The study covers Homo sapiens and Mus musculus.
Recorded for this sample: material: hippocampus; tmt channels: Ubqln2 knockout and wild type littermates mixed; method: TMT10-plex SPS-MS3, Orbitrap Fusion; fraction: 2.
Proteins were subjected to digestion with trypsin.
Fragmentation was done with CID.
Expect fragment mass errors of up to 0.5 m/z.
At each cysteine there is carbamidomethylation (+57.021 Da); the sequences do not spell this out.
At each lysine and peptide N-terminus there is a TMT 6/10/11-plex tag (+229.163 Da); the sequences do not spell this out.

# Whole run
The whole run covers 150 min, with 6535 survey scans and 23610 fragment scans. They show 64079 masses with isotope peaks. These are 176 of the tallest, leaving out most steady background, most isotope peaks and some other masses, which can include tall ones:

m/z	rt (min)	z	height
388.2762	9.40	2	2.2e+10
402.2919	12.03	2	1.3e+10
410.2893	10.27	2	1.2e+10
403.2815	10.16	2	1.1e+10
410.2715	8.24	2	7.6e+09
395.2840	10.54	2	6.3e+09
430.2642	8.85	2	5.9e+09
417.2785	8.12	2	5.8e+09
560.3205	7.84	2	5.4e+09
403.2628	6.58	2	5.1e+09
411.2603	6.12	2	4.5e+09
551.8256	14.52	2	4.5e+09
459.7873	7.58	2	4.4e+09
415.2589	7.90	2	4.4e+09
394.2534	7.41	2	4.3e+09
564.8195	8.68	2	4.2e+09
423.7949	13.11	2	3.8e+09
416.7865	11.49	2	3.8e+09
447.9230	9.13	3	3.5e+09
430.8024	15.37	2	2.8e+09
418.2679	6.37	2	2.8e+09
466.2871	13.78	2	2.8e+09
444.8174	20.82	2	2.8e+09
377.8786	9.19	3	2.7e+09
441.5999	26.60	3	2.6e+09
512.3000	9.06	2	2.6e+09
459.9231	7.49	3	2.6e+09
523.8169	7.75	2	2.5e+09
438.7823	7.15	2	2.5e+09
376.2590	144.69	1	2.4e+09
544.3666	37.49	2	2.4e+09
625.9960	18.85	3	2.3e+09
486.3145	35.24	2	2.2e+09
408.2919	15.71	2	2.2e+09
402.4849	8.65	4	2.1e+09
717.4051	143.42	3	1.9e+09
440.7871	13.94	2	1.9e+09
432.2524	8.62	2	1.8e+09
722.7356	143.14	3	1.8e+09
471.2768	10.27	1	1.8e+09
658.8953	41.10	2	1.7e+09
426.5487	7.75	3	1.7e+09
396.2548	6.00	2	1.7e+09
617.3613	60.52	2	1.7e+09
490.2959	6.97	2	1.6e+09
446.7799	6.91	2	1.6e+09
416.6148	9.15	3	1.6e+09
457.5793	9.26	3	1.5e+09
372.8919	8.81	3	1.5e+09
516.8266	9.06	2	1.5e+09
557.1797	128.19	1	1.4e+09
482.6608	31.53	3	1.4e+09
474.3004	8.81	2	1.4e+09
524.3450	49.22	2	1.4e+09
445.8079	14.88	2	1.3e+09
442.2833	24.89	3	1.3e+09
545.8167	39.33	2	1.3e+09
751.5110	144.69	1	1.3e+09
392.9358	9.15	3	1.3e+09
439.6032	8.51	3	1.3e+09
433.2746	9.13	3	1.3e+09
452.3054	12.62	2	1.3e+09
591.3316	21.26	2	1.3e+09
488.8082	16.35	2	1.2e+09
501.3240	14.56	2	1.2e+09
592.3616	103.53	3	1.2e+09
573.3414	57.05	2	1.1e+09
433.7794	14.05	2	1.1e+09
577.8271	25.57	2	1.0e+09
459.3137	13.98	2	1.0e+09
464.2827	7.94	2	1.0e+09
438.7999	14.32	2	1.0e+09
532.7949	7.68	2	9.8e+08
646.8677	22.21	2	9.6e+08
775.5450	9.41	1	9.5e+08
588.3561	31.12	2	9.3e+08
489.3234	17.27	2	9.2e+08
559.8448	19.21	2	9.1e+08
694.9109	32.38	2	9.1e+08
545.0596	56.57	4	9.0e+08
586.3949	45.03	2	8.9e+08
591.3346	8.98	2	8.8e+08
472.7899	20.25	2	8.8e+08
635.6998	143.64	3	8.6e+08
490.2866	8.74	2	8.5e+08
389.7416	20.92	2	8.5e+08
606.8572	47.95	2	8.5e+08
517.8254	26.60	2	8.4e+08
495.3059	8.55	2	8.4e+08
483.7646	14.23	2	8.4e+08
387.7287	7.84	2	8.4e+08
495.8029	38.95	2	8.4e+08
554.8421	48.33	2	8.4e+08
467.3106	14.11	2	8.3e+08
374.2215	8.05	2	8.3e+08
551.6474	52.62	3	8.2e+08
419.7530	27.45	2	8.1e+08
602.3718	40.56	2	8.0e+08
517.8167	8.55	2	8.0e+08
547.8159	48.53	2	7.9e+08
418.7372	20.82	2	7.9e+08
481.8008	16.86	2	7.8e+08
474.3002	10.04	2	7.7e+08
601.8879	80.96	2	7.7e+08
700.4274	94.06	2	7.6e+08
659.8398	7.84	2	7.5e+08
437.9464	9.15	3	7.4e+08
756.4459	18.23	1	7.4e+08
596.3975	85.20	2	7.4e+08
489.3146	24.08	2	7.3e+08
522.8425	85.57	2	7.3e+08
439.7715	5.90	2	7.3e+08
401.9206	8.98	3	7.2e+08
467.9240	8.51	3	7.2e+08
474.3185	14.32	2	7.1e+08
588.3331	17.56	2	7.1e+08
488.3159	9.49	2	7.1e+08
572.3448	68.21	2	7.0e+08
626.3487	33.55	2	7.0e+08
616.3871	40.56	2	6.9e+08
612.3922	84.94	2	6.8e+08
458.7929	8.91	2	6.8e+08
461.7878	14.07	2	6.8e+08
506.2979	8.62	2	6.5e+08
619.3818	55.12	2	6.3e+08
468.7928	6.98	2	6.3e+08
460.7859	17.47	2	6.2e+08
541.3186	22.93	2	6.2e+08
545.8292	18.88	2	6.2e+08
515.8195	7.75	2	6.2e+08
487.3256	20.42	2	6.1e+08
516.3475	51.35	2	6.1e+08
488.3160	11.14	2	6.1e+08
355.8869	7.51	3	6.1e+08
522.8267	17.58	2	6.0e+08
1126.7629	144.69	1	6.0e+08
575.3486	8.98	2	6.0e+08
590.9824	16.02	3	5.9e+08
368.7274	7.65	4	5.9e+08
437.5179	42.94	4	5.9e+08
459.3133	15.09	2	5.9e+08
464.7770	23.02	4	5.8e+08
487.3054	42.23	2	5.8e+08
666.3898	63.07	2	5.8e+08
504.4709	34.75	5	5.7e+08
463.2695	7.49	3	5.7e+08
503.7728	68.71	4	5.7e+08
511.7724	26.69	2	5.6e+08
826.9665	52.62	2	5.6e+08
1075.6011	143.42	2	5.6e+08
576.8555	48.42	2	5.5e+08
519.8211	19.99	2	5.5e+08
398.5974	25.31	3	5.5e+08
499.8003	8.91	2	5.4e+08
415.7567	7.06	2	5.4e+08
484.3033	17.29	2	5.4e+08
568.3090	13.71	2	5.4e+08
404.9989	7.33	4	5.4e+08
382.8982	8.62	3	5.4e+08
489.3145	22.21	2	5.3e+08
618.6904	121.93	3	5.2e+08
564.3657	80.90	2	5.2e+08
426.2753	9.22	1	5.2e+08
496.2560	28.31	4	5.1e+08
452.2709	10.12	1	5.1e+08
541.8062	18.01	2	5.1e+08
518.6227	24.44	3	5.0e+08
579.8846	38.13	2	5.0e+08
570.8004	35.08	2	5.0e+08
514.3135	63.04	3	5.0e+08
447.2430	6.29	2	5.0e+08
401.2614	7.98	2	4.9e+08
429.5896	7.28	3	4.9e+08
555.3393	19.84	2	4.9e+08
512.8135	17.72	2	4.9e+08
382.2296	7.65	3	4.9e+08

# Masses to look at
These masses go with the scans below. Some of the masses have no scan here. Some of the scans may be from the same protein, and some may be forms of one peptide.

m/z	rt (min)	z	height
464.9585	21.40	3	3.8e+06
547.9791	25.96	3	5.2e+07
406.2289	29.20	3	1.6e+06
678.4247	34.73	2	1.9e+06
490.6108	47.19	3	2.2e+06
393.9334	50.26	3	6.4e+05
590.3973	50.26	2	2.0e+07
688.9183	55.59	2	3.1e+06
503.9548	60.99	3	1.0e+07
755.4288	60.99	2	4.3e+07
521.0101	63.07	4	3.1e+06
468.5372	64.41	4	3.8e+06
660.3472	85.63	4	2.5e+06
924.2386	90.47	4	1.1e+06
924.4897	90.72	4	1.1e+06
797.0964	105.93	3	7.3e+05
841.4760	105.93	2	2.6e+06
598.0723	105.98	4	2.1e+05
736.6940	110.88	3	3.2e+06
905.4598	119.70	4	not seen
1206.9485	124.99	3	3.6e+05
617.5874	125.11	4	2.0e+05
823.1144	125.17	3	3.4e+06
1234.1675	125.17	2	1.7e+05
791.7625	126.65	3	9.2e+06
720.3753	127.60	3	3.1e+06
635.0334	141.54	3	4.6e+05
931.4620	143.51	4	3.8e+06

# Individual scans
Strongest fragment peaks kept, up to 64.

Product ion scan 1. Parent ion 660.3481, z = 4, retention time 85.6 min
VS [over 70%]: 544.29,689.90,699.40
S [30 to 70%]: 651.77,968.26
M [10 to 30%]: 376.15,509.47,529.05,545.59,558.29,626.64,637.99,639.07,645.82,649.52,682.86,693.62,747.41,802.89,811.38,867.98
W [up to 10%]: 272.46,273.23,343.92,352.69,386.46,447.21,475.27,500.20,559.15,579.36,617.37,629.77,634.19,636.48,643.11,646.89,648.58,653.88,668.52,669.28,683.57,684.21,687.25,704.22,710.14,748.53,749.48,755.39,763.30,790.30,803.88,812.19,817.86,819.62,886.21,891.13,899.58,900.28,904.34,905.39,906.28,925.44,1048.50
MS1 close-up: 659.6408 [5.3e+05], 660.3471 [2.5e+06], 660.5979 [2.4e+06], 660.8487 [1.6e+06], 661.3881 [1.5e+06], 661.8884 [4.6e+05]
Candidate peptides:
* ISQMTNLQELHLCHCPAK, high
Identified fragments: y1 (376.15) | y2 (447.21) | y3 (544.29) | y4 (704.22) | y9 2+ (682.86) | y10 2+ (747.41) | y11 2+ (811.38) | y12 2+ (867.98) | b3 (558.29) | b5 (790.30) | b6 (904.34) | b9 2+ (637.99) | b12 2+ (819.62) | b13 2+ (899.58) | b14 2+ (968.26) | b14 3+ (645.82) | b15 2+ (1048.50) | b15 3+ (699.40) | b3 13C (559.15)

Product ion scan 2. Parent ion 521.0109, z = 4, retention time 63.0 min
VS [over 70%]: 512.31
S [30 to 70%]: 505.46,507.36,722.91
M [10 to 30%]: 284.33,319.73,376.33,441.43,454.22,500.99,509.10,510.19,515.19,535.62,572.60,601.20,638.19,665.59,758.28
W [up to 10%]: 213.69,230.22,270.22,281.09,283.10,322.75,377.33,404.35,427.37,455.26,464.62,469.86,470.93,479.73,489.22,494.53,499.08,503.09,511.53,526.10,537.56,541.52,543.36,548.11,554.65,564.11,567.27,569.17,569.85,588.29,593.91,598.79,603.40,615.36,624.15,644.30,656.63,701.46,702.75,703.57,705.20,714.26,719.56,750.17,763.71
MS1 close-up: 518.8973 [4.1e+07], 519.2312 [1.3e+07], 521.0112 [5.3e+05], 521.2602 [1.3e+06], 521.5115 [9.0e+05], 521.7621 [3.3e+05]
Candidate peptides:
* SHLANEMMMYHMK, high
Identified fragments: y1 (376.33) | y2 (507.36) | y3 (644.30) | y6 2+ (535.62) | y7 2+ (601.20) | y8 2+ (665.59) | y10 2+ (758.28) | b2 (454.22) | b3 (567.27) | b3 2+ (284.33) | b4 2+ (319.73) | b6 2+ (441.43) | b8 2+ (572.60) | b9 2+ or b4 (638.19) | b2 13C (455.26)

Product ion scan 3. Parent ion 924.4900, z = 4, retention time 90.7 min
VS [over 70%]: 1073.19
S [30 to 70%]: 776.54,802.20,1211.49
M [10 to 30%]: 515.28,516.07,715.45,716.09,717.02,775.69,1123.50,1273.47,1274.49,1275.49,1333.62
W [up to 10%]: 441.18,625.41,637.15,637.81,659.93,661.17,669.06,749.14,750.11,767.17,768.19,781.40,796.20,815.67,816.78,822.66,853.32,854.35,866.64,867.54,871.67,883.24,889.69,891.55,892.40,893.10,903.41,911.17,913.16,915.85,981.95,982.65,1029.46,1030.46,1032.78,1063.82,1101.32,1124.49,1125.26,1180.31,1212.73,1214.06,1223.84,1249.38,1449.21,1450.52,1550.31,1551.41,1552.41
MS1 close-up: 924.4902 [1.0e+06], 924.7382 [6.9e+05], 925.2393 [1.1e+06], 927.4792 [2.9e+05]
Candidate peptides:
* TQSESETQESLTPSEVTKPFPPSDASVK picked at isotope +1, fairly high
Identified fragments: y8 (1029.46) | y8 2+ (515.28) | y10 (1273.47) | y12 2+ (866.64) | y16 3+ (715.45) | y17 2+ (1123.50) | y17 3+ (749.14) | b6 (891.55) | b16 2+ (981.95) | b18 2+ (1211.49) | b20 2+ (1333.62) | b2-H2O (441.18) | y10 13C (1274.49)

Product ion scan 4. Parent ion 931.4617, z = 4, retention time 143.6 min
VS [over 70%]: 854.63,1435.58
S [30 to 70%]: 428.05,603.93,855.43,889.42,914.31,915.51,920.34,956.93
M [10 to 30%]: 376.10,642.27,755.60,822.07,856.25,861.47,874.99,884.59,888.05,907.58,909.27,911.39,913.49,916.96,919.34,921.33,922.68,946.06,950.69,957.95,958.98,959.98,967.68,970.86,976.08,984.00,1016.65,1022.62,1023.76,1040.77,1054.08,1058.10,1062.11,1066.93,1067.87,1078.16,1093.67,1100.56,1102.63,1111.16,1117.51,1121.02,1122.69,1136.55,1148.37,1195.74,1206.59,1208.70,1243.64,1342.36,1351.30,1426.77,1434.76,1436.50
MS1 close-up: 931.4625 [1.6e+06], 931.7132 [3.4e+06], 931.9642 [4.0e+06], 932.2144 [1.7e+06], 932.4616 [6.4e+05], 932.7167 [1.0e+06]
Candidate peptides:
* TLPTLVPAPPSAEDESAFSDDFPSSLDEDSK, fairly high
Identified fragments: y1 (376.10) | y9 (1206.59) | y9 2+ (603.93) | y25 2+ (1435.58) | b4 (642.27) | b5 (755.60) | b6 (854.63) | b6 2+ (428.05) | y7 or b8 (1022.62) | b24-H2O 2+ or y23-H2O 2+ (1342.36) | y23 2+ or b24 2+ (1351.30) | b6 13C (855.43)

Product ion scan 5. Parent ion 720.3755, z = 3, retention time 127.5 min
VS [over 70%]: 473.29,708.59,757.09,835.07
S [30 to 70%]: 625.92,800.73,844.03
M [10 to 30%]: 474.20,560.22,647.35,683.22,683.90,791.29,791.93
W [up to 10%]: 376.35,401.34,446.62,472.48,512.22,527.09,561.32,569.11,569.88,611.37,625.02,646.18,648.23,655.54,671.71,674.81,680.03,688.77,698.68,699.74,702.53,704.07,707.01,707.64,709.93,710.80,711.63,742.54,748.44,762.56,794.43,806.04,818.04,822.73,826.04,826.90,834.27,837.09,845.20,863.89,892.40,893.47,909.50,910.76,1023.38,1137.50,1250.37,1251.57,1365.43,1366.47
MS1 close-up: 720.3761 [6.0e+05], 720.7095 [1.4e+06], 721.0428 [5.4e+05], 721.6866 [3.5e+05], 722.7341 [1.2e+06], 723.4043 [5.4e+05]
Candidate peptides:
* SPLSDYMNLDFSSPK, high
Identified fragments: y1 (376.35) | y2 (473.29) | y4 (647.35) | y5 (794.43) | y6 (909.50) | b7 (1023.38) | b8 (1137.50) | b9 2+ (625.92) | b10 2+ (683.22) | b11 2+ (757.09) | b12 2+ (800.73) | b13 2+ (844.03) | b12-H2O 2+ (791.29) | b13-H2O 2+ (835.07) | y3 or b8-H2O 2+ (560.22) | y2 13C (474.20) | y4 13C (648.23)

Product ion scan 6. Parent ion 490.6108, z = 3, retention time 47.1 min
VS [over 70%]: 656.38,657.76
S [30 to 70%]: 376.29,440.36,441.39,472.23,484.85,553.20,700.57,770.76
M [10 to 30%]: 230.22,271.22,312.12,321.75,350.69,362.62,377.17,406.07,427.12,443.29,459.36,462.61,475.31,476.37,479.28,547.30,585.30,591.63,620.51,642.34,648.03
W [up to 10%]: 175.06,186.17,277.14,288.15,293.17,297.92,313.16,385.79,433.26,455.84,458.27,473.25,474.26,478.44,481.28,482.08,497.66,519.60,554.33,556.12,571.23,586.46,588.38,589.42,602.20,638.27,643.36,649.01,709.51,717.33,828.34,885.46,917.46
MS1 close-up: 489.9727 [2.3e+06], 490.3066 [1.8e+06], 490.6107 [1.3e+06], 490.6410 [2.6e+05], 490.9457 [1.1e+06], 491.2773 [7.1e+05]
Candidate peptides:
* NQLGQFLQHR, high
Identified fragments: y1 (175.06) | y2 (312.12) | y3 (440.36) | y4 (553.20) | y5 (700.57) | y5 2+ (350.69) | y6 (828.34) | y7 (885.46) | y7 2+ (443.29) | y9 3+ (376.29) | b2 (472.23) | b3 (585.30) | b4 (642.34) | b5 2+ (385.79) | b6 (917.46) | b6 2+ (459.36) | p-H2O 3+ (484.85) | b2 13C (473.25) | y4 13C (554.33) | b3 13C (586.46) | b4 13C (643.36)

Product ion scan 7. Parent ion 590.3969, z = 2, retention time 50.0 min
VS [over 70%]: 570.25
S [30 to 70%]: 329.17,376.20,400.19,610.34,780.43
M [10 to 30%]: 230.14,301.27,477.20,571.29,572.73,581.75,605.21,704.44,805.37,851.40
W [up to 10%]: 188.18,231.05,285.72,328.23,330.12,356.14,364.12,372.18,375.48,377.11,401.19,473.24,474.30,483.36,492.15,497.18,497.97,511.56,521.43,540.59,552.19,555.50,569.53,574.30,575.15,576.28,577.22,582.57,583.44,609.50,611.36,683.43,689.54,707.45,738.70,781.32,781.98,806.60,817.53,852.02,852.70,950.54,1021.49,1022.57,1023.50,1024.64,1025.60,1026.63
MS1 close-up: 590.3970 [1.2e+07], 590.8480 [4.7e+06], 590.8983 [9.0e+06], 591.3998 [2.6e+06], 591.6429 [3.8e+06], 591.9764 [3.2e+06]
Candidate peptides:
* VAPIPPK, fairly high
* VAPLPPK, very low
These differ only by I and L, which have the same mass.
Identified fragments for the first candidate: y1 (376.20) | y2 (473.24) | y3 (570.25) | y4 (683.43) | y5 (780.43) | y6 (851.40) | b1 (329.17) | b2 (400.19) | b3 (497.18) | b4 (610.34) | a1 (301.27) | a2 (372.18) | y1 13C (377.11) | b2 13C (401.19) | y2 13C (474.30) | y3 13C (571.29) | b4 13C (611.36) | y5 13C (781.32)

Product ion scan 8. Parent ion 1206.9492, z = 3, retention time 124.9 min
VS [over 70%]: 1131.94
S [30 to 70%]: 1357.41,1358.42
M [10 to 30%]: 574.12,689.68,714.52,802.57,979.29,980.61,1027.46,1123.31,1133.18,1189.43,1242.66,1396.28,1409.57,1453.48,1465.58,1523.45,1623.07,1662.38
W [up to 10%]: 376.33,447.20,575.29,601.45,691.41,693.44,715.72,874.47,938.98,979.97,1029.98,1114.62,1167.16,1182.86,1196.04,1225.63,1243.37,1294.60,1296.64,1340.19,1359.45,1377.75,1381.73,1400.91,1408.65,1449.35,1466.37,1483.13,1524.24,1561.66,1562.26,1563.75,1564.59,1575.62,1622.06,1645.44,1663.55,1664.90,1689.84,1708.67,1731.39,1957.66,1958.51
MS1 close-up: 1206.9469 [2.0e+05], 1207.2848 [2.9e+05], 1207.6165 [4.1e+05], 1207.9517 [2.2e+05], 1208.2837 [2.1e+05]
Candidate peptides:
* EGANINAQSQN[Deamidated]GFTPLYMAAQENHIDVVK, medium
Identified fragments: y1 (376.33) | y4 (689.68) | y5 (802.57) | y8 (1182.86) | y10 (1381.73) | y10 2+ (691.41) | y15 2+ (979.29) | y16 2+ (1029.98) | y18 2+ (1131.94) | y19 2+ (1189.43) | y21 2+ (1296.64) | y23 2+ (1396.28) | y24 2+ (1453.48) | b4 (601.45) | b5 (714.52) | b8 (1027.46) | b9 (1114.62) | b10 (1242.66) | b11 (1357.41) | b13 (1561.66) | b24 2+ (1409.57) | b25 2+ (1465.58) | b26 2+ (1523.45) | b10-NH3 (1225.63) | b27-H2O 2+ (1563.75) | b11 13C (1358.42)

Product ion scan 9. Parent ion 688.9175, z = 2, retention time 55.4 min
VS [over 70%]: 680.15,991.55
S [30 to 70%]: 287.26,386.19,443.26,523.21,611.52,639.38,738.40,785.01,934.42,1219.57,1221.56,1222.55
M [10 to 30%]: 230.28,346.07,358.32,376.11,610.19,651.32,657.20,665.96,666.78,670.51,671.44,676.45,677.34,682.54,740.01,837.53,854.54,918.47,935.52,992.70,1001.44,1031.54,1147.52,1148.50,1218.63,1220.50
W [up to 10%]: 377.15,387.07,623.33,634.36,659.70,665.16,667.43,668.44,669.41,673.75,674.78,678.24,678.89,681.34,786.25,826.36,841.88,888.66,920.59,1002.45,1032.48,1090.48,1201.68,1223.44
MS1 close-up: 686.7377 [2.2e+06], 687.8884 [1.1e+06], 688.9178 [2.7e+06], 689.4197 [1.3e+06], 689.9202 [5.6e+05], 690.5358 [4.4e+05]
Candidate peptides:
* GVGPVSQFK, high
Identified fragments: y1 (376.11) | y2 (523.21) | y3 (651.32) | y4 (738.40) | y5 (837.53) | y6 (934.42) | y7 (991.55) | y8 (1090.48) | b1 (287.26) | b2 (386.19) | b3 (443.26) | b5 (639.38) | b7 (854.54) | b8 (1001.44) | y3-NH3 (634.36) | a2 or y1-H2O (358.32) | p-H2O 2+ (680.15) | y1 13C (377.15) | b2 13C (387.07) | y6 13C (935.52) | y7 13C (992.70) | b8 13C (1002.45)

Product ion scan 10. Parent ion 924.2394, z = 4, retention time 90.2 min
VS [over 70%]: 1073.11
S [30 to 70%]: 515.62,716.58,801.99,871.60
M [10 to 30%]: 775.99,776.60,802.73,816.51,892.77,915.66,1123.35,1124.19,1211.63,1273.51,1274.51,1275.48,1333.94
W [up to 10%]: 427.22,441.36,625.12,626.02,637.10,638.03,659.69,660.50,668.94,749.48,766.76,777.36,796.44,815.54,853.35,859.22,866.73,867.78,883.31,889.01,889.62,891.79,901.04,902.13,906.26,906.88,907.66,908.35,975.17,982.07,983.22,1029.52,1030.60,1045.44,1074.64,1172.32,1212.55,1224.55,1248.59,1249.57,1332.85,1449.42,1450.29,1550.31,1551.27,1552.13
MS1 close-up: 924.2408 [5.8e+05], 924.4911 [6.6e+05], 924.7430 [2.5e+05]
Candidate peptides:
* TQSESETQESLTPSEVTKPFPPSDASVK, fairly high
Identified fragments: y8 (1029.52) | y8 2+ (515.62) | y10 (1273.51) | y12 2+ (866.73) | y17 2+ (1123.35) | y17 3+ (749.48) | b9 (1249.57) | b12 2+ (775.99) | b16 2+ (982.07) | b2-H2O (441.36) | y10 13C (1274.51)

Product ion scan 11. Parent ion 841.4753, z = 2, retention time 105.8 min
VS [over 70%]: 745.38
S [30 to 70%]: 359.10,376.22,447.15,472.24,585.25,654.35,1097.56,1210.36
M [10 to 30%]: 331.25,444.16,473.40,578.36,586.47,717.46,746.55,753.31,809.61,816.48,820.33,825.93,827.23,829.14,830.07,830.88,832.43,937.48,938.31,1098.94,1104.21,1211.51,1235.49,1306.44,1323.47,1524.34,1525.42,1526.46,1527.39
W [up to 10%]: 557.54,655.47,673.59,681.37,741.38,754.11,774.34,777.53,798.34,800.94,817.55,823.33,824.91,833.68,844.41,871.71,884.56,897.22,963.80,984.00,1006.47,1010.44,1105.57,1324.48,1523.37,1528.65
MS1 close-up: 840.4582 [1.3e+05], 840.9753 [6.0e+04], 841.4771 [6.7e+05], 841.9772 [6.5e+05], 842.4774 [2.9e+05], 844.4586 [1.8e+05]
Candidate peptides:
* EIICVPYMAK, low
* ELICVPYMAK, low
These differ only by I and L, which have the same mass.
Identified fragments for the first candidate: y1 (376.22) | y2 (447.15) | y3 (578.36) | y4 (741.38) | y6 (937.48) | y7 (1097.56) | y8 (1210.36) | y9 (1323.47) | b1 (359.10) | b2 (472.24) | b3 (585.25) | b4 (745.38) | b5 (844.41) | b8 (1235.49) | b9 (1306.44) | a1 (331.25) | a2 (444.16) | a3 (557.54) | a4 (717.46) | p-H2O 2+ (832.43) | b2 13C (473.40) | b4 13C (746.55) | y6 13C (938.31) | y8 13C (1211.51) | y9 13C (1324.48)

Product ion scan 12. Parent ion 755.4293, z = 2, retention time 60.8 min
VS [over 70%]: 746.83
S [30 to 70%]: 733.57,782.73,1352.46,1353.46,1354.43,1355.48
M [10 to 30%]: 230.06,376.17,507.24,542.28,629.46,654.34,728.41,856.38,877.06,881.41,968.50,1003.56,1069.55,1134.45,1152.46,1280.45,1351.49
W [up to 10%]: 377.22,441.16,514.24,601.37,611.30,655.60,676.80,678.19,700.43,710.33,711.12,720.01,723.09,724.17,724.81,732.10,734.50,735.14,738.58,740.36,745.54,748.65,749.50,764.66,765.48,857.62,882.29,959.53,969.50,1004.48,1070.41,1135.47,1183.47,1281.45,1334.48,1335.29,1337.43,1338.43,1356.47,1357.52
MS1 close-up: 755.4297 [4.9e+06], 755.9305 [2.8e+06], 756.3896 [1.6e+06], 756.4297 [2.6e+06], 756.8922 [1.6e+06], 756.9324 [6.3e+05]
Candidate peptides:
* PNTSVQFMK, high
Identified fragments: y1 (376.17) | y2 (507.24) | y3 (654.34) | y4 (782.73) | y5 (881.41) | y6 (968.50) | y7 (1069.55) | y8 (1183.47) | b2 (441.16) | b3 (542.28) | b4 (629.46) | b5 (728.41) | b6 (856.38) | b7 (1003.56) | b8 (1134.45) | y4-NH3 (765.48) | b4-H2O (611.30) | b5-H2O (710.33) | a3 (514.24) | a4 (601.37) | a5 (700.43) | y1 13C (377.22) | y5 13C (882.29) | y6 13C (969.50) | b7 13C (1004.48) | y7 13C (1070.41) | b8 13C (1135.47)

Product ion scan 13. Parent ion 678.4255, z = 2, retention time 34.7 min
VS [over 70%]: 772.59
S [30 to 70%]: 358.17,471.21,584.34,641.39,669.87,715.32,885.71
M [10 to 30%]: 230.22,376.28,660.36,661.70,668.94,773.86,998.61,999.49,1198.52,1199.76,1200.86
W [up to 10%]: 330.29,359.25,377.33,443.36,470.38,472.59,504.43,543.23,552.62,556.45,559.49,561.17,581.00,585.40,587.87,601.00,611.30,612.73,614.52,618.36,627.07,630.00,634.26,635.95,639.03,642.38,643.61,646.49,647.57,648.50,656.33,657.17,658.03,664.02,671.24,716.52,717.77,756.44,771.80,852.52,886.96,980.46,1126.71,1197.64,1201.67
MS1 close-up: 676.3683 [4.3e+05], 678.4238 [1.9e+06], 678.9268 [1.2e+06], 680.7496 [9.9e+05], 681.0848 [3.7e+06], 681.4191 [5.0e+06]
Candidate peptides:
* QLIGPGGQK, high
Identified fragments: y1 (376.28) | y2 (504.43) | y3 (561.17) | y4 (618.36) | y5 (715.32) | y6 (772.59) | y7 (885.71) | y8 (998.61) | b1 (358.17) | b2 (471.21) | b3 (584.34) | b4 (641.39) | b7 (852.52) | b8 (980.46) | y3-H2O (543.23) | a1 (330.29) | a3 (556.45) | p-H2O 2+ (669.87) | b3 13C (585.40) | b4 13C (642.38) | y5 13C (716.52) | y8 13C (999.49)

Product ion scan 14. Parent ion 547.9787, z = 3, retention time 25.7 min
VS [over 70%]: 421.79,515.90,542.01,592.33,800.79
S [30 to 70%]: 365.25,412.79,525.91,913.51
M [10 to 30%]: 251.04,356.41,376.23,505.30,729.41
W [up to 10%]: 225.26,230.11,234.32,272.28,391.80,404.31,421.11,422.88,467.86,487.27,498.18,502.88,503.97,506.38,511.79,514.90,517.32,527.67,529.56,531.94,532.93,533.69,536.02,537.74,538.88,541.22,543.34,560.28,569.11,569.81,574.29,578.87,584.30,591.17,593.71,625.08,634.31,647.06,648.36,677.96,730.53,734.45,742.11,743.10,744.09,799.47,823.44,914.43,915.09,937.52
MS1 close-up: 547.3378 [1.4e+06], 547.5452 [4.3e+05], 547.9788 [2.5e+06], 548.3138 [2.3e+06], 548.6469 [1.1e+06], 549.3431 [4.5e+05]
Candidate peptides:
* VGTPTDIHSEK, high
Identified fragments: y1 (376.23) | y2 (505.30) | y3 (592.33) | y4 (729.41) | y4 2+ (365.25) | y5 2+ (421.79) | b4 (584.30) | b7 (913.51) | b8 2+ (525.91) | y3-H2O (574.29) | y5-H2O 2+ (412.79) | b6-H2O 2+ (391.80) | b9 2+ or y8-H2O 2+ (569.11) | p-H2O 3+ (542.01) | y2 13C (506.38) | y4 13C (730.53) | b7 13C (914.43)

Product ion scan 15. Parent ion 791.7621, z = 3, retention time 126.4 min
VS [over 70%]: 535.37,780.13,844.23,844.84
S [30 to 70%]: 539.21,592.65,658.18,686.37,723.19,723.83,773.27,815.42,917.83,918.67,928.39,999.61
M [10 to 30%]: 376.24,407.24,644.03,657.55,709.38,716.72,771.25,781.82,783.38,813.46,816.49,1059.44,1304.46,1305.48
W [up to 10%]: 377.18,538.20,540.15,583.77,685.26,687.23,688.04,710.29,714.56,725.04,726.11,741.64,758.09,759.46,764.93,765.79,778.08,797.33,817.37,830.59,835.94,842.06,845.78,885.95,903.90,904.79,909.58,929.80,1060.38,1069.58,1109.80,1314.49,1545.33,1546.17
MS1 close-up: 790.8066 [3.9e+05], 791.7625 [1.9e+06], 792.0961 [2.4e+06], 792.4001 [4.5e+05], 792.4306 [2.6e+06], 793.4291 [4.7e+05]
Candidate peptides:
* RPLSVATDNMMLEFYK, high
Identified fragments: y1 (376.24) | y2 (539.21) | y3 (686.37) | y4 (815.42) | y5 (928.39) | y6 (1059.44) | y8 (1304.46) | b8 (1069.58) | b8 2+ (535.37) | b9 2+ (592.65) | b10 (1314.49) | b10 2+ (658.18) | b11 2+ (723.19) | b12 2+ (780.13) | b13 2+ (844.23) | b14 2+ (917.83) | b15 2+ (999.61) | y4-H2O (797.33) | y8-H2O 2+ or y8-NH3 2+ (644.03) | b12-NH3 2+ or b12-H2O 2+ (771.25) | y1 13C (377.18) | y2 13C (540.15) | y3 13C (687.23) | y4 13C (816.49) | y6 13C (1060.38) | y8 13C (1305.48)

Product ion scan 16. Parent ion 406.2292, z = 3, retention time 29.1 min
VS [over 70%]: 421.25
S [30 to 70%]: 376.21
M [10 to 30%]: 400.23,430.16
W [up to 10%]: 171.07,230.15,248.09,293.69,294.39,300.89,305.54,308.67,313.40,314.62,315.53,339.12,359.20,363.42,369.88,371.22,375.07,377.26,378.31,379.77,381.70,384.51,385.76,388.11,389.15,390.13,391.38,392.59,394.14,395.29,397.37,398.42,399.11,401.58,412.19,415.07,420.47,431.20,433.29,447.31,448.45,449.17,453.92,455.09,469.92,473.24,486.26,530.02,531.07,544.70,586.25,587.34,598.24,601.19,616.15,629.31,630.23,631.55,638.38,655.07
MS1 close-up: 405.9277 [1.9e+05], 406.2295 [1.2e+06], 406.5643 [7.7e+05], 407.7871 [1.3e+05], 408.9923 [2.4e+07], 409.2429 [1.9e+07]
Candidate peptides: not identified

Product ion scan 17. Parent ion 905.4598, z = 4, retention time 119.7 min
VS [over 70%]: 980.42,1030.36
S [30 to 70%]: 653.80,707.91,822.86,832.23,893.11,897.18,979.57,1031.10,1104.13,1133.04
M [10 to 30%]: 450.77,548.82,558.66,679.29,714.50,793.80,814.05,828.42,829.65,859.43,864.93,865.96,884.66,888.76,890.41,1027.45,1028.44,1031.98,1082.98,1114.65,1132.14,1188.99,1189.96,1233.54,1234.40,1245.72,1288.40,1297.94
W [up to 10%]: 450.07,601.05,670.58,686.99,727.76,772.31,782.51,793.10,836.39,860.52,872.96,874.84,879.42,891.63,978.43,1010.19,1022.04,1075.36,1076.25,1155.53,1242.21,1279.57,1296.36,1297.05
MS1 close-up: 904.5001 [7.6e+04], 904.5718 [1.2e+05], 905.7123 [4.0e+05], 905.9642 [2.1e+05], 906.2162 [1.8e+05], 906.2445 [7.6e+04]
Candidate peptides:
* EGANINAQSQNGFTPLYMAAQEN[Deamidated]HIDVVK, very low
* EGANINAQSQNGFTPLYMAAQ[Deamidated]ENHIDVVK, very low
Positional isomers that this scan does not fully resolve.
Identified fragments for the first candidate: y13 2+ (874.84) | y15 2+ (979.57) | y15 3+ (653.80) | y16 2+ (1030.36) | y18 2+ (1132.14) | y19 2+ (1188.99) | y21 2+ (1297.05) | y21 3+ (864.93) | b5 (714.50) | b6 (828.42) | b8 (1027.45) | b9 (1114.65) | y12 2+ or y19 3+ (793.10)

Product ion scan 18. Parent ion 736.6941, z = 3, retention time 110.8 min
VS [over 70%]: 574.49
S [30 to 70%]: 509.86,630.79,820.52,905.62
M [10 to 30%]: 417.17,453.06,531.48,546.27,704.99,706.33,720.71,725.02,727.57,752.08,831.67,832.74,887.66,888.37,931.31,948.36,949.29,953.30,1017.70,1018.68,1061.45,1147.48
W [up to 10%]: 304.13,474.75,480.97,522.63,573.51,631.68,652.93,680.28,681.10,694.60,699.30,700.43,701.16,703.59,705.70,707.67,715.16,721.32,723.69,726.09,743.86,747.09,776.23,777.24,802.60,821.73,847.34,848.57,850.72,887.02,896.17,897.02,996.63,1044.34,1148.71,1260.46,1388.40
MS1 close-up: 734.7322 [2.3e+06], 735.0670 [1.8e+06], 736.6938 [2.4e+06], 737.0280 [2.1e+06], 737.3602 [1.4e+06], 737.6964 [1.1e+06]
Candidate peptides:
* MMNVAELELQNCELER, high
Identified fragments: y2 (304.13) | y3 (417.17) | y4 (546.27) | y5 (706.33) | y6 (820.52) | y7 (948.36) | y7 2+ (474.75) | y8 (1061.45) | y8 2+ (531.48) | b5 (776.23) | b6 (905.62) | b7 2+ (509.86) | b8 (1147.48) | b8 2+ (574.49) | b9 (1260.46) | b9 2+ (630.79) | b11 2+ (752.08) | b12 2+ (831.67) | b14 2+ (953.30) | b15 2+ (1017.70) | y7-NH3 (931.31) | b6-NH3 (888.37) | b13-H2O 2+ (887.66) | y7 13C (949.29)

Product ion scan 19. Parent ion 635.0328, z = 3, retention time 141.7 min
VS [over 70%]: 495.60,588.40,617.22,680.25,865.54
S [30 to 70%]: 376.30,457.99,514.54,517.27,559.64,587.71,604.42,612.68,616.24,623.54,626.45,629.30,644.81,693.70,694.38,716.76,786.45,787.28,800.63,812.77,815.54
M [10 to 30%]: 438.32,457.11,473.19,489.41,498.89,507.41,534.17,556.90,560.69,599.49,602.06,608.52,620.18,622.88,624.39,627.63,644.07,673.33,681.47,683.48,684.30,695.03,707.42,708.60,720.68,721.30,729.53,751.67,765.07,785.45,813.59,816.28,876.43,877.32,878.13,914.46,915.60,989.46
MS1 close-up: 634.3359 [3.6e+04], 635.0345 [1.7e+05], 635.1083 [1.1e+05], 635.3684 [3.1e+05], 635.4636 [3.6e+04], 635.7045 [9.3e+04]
Candidate peptides:
* YSSIPVIQGIVNEVR, high
Identified fragments: y4 (517.27) | y5 (616.24) | y6 (729.53) | y7 (786.45) | y8 (914.46) | y8 2+ (457.99) | y9 2+ (514.54) | y11 2+ (612.68) | b4 (680.25) | b6 (876.43) | b7 (989.46) | b7 2+ (495.60) | b8 2+ (559.64) | b9 2+ (587.71) | b10 2+ (644.81) | b11 2+ (694.38) | b13 2+ (815.54) | p-H2O 3+ (629.30)

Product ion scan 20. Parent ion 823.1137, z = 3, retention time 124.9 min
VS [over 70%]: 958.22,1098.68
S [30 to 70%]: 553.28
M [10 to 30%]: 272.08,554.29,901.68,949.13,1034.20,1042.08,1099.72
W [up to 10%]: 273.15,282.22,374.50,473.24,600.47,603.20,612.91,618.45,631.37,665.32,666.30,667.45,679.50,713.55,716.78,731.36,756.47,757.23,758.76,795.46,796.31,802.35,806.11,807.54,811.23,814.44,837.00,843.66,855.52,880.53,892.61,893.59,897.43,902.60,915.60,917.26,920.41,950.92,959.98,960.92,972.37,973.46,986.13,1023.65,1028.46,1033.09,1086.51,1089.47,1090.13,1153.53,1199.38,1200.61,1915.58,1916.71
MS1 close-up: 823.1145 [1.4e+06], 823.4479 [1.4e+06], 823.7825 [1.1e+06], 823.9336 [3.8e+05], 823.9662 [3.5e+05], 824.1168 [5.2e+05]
Candidate peptides:
* TSPQLSENLGTSDLELPAIPR, fairly high
Identified fragments: y2 (272.08) | y5 (553.28) | y6 (666.30) | y7 (795.46) | y9 (1023.65) | b5 (756.47) | b7 (972.37) | b8 (1086.51) | b9 (1199.38) | b11 2+ (679.50) | b14 2+ (837.00) | b15 2+ (901.68) | b16 2+ (958.22) | b18 2+ (1042.08) | b19 2+ (1098.68) | b16-H2O 2+ (949.13) | b18-H2O 2+ (1033.09) | b19-H2O 2+ (1089.47) | y5 13C (554.29) | b7 13C (973.46)

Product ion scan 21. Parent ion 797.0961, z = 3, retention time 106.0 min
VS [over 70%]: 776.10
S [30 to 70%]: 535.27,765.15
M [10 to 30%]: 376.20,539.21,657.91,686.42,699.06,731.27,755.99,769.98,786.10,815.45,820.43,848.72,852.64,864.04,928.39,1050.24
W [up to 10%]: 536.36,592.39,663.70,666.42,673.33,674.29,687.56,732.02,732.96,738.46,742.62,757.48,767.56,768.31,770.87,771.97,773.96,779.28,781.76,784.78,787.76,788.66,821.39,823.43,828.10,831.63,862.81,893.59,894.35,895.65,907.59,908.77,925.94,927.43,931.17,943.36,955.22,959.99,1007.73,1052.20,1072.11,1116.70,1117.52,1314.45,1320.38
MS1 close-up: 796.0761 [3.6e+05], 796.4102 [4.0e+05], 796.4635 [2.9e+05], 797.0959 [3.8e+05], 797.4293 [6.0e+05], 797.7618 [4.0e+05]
Against scan 15, the neutral mass is about 16.00 Da heavier. The peaks in common include scan 15's b8 2+, b9 2+, b10 2+, y1, y2, y3, y4 and y5. Shifted by that mass, divided by the ion's charge: scan 15's b11 2+ to 731.27, b12 2+ to 787.76, b13 2+ to 852.64, b14 2+ to 925.94, b15 2+ to 1007.73.
Candidate peptides:
* RPLSVATDNMM[Oxidation]LEFYK, fairly high
Identified fragments: y1 (376.20) | y2 (539.21) | y3 (686.42) | y4 (815.45) | y5 (928.39) | b8 2+ (535.27) | b9 2+ (592.39) | b10 2+ (657.91) | b11 2+ (731.27) | b12 2+ (787.76) | b13 2+ (852.64) | b14 2+ (925.94) | b15 2+ (1007.73) | b4-NH3 (666.42) | y3 13C (687.56)

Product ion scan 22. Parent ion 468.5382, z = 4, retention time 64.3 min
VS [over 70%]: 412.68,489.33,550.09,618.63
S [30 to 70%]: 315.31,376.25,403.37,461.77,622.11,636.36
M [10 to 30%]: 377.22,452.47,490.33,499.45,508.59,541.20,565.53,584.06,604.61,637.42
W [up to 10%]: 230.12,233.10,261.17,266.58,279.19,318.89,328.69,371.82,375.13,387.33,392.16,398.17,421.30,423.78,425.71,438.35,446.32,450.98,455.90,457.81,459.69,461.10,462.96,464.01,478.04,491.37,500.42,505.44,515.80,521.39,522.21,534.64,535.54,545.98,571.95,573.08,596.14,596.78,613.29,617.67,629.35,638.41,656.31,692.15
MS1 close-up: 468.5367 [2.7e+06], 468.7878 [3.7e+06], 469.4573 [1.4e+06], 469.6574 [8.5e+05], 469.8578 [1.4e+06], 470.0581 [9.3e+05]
Candidate peptides:
* RQDIVLSGHFIK, high
Identified fragments: y1 (376.25) | y2 (489.33) | y3 (636.36) | y6 2+ (459.69) | y7 2+ (515.80) | y8 2+ (565.53) | y9 2+ (622.11) | b3 (629.35) | b3 2+ (315.31) | b8 2+ (550.09) | b9 2+ (618.63) | b9 3+ (412.68) | b10 3+ (461.77) | b11 3+ (499.45) | p-H2O 4+ (464.01) | y1 13C (377.22) | y2 13C (490.33) | y3 13C (637.42)

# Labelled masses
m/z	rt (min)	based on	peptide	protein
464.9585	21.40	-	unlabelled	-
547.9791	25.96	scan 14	VGTPTDIHSEK	Ank2
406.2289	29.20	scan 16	unlabelled	-
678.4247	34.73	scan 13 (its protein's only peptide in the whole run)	QLIGPGGQK	Hyls1 (rests on one peptide)
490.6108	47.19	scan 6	NQLGQFLQHR	Ap2a1 (or a close relative)
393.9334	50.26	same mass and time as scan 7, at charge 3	VAPIPPK	Arhgap44 (or a close relative)
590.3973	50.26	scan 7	VAPIPPK	Arhgap44 (or a close relative)
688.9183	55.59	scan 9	GVGPVSQFK	Arhgap21
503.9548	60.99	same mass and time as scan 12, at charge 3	PNTSVQFMK	Fasn
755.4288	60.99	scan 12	PNTSVQFMK	Fasn
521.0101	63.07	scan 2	SHLANEMMMYHMK	Pde2a
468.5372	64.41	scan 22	RQDIVLSGHFIK	Kif1a
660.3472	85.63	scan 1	ISQMTNLQELHLCHCPAK	Lrrc8d
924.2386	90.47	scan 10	TQSESETQESLTPSEVTKPFPPSDASVK	Ank2
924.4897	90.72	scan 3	TQSESETQESLTPSEVTKPFPPSDASVK picked at isotope +1	Ank2
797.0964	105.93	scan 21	RPLSVATDNMM[Oxidation]LEFYK	Arhgap44
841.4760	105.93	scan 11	EIICVPYMAK (I or L uncertain)	Ank2 (or a close relative)
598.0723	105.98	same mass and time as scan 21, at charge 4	RPLSVATDNMM[Oxidation]LEFYK	Arhgap44
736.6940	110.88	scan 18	MMNVAELELQNCELER	Lrrc8d
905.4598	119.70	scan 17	EGANINAQSQNGFTPLYMAAQEN[Deamidated]HIDVVK (only a guess)	Ank2, if the peptide is right
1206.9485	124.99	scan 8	EGANINAQSQN[Deamidated]GFTPLYMAAQENHIDVVK (uncertain)	Ank2, if the peptide is right
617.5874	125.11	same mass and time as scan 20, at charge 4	TSPQLSENLGTSDLELPAIPR	Arhgap21
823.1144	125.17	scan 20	TSPQLSENLGTSDLELPAIPR	Arhgap21
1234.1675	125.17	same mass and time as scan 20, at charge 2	TSPQLSENLGTSDLELPAIPR	Arhgap21
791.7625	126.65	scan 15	RPLSVATDNMMLEFYK	Arhgap44
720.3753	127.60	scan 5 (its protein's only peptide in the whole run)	SPLSDYMNLDFSSPK	Irs2 (rests on one peptide)
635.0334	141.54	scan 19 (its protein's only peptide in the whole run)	YSSIPVIQGIVNEVR	Cog8 (rests on one peptide)
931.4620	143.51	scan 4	TLPTLVPAPPSAEDESAFSDDFPSSLDEDSK	Ank2

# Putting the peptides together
- Scans 1 and 18: 2 peptides of Volume-regulated anion channel subunit LRRC8D (Lrrc8d, Q8BGR2). These scans cover residues 510-527 and 635-650 of its 859 residues.
- Scans 3, 4, 10, 11 and 14: 4 peptides of Ankyrin-2 (Ank2, Q8C8R3). These scans cover residues 1287-1296, 2230-2240, 2322-2349 and 3261-3291 of its 3898 residues. 1 of the peptides could also come from a close relative. Scans 8 and 17 may belong here too.
- Scans 7, 15 and 21: 2 peptides of Rho GTPase-activating protein 44 (Arhgap44, Q5SSM3). These scans cover residues 490-505 and 647-653 of its 814 residues. 1 of the peptides could also come from a close relative.
- Scans 9 and 20: 2 peptides of Rho GTPase-activating protein 21 (Arhgap21, Q6DFV3). These scans cover residues 570-578 and 686-706 of its 1945 residues.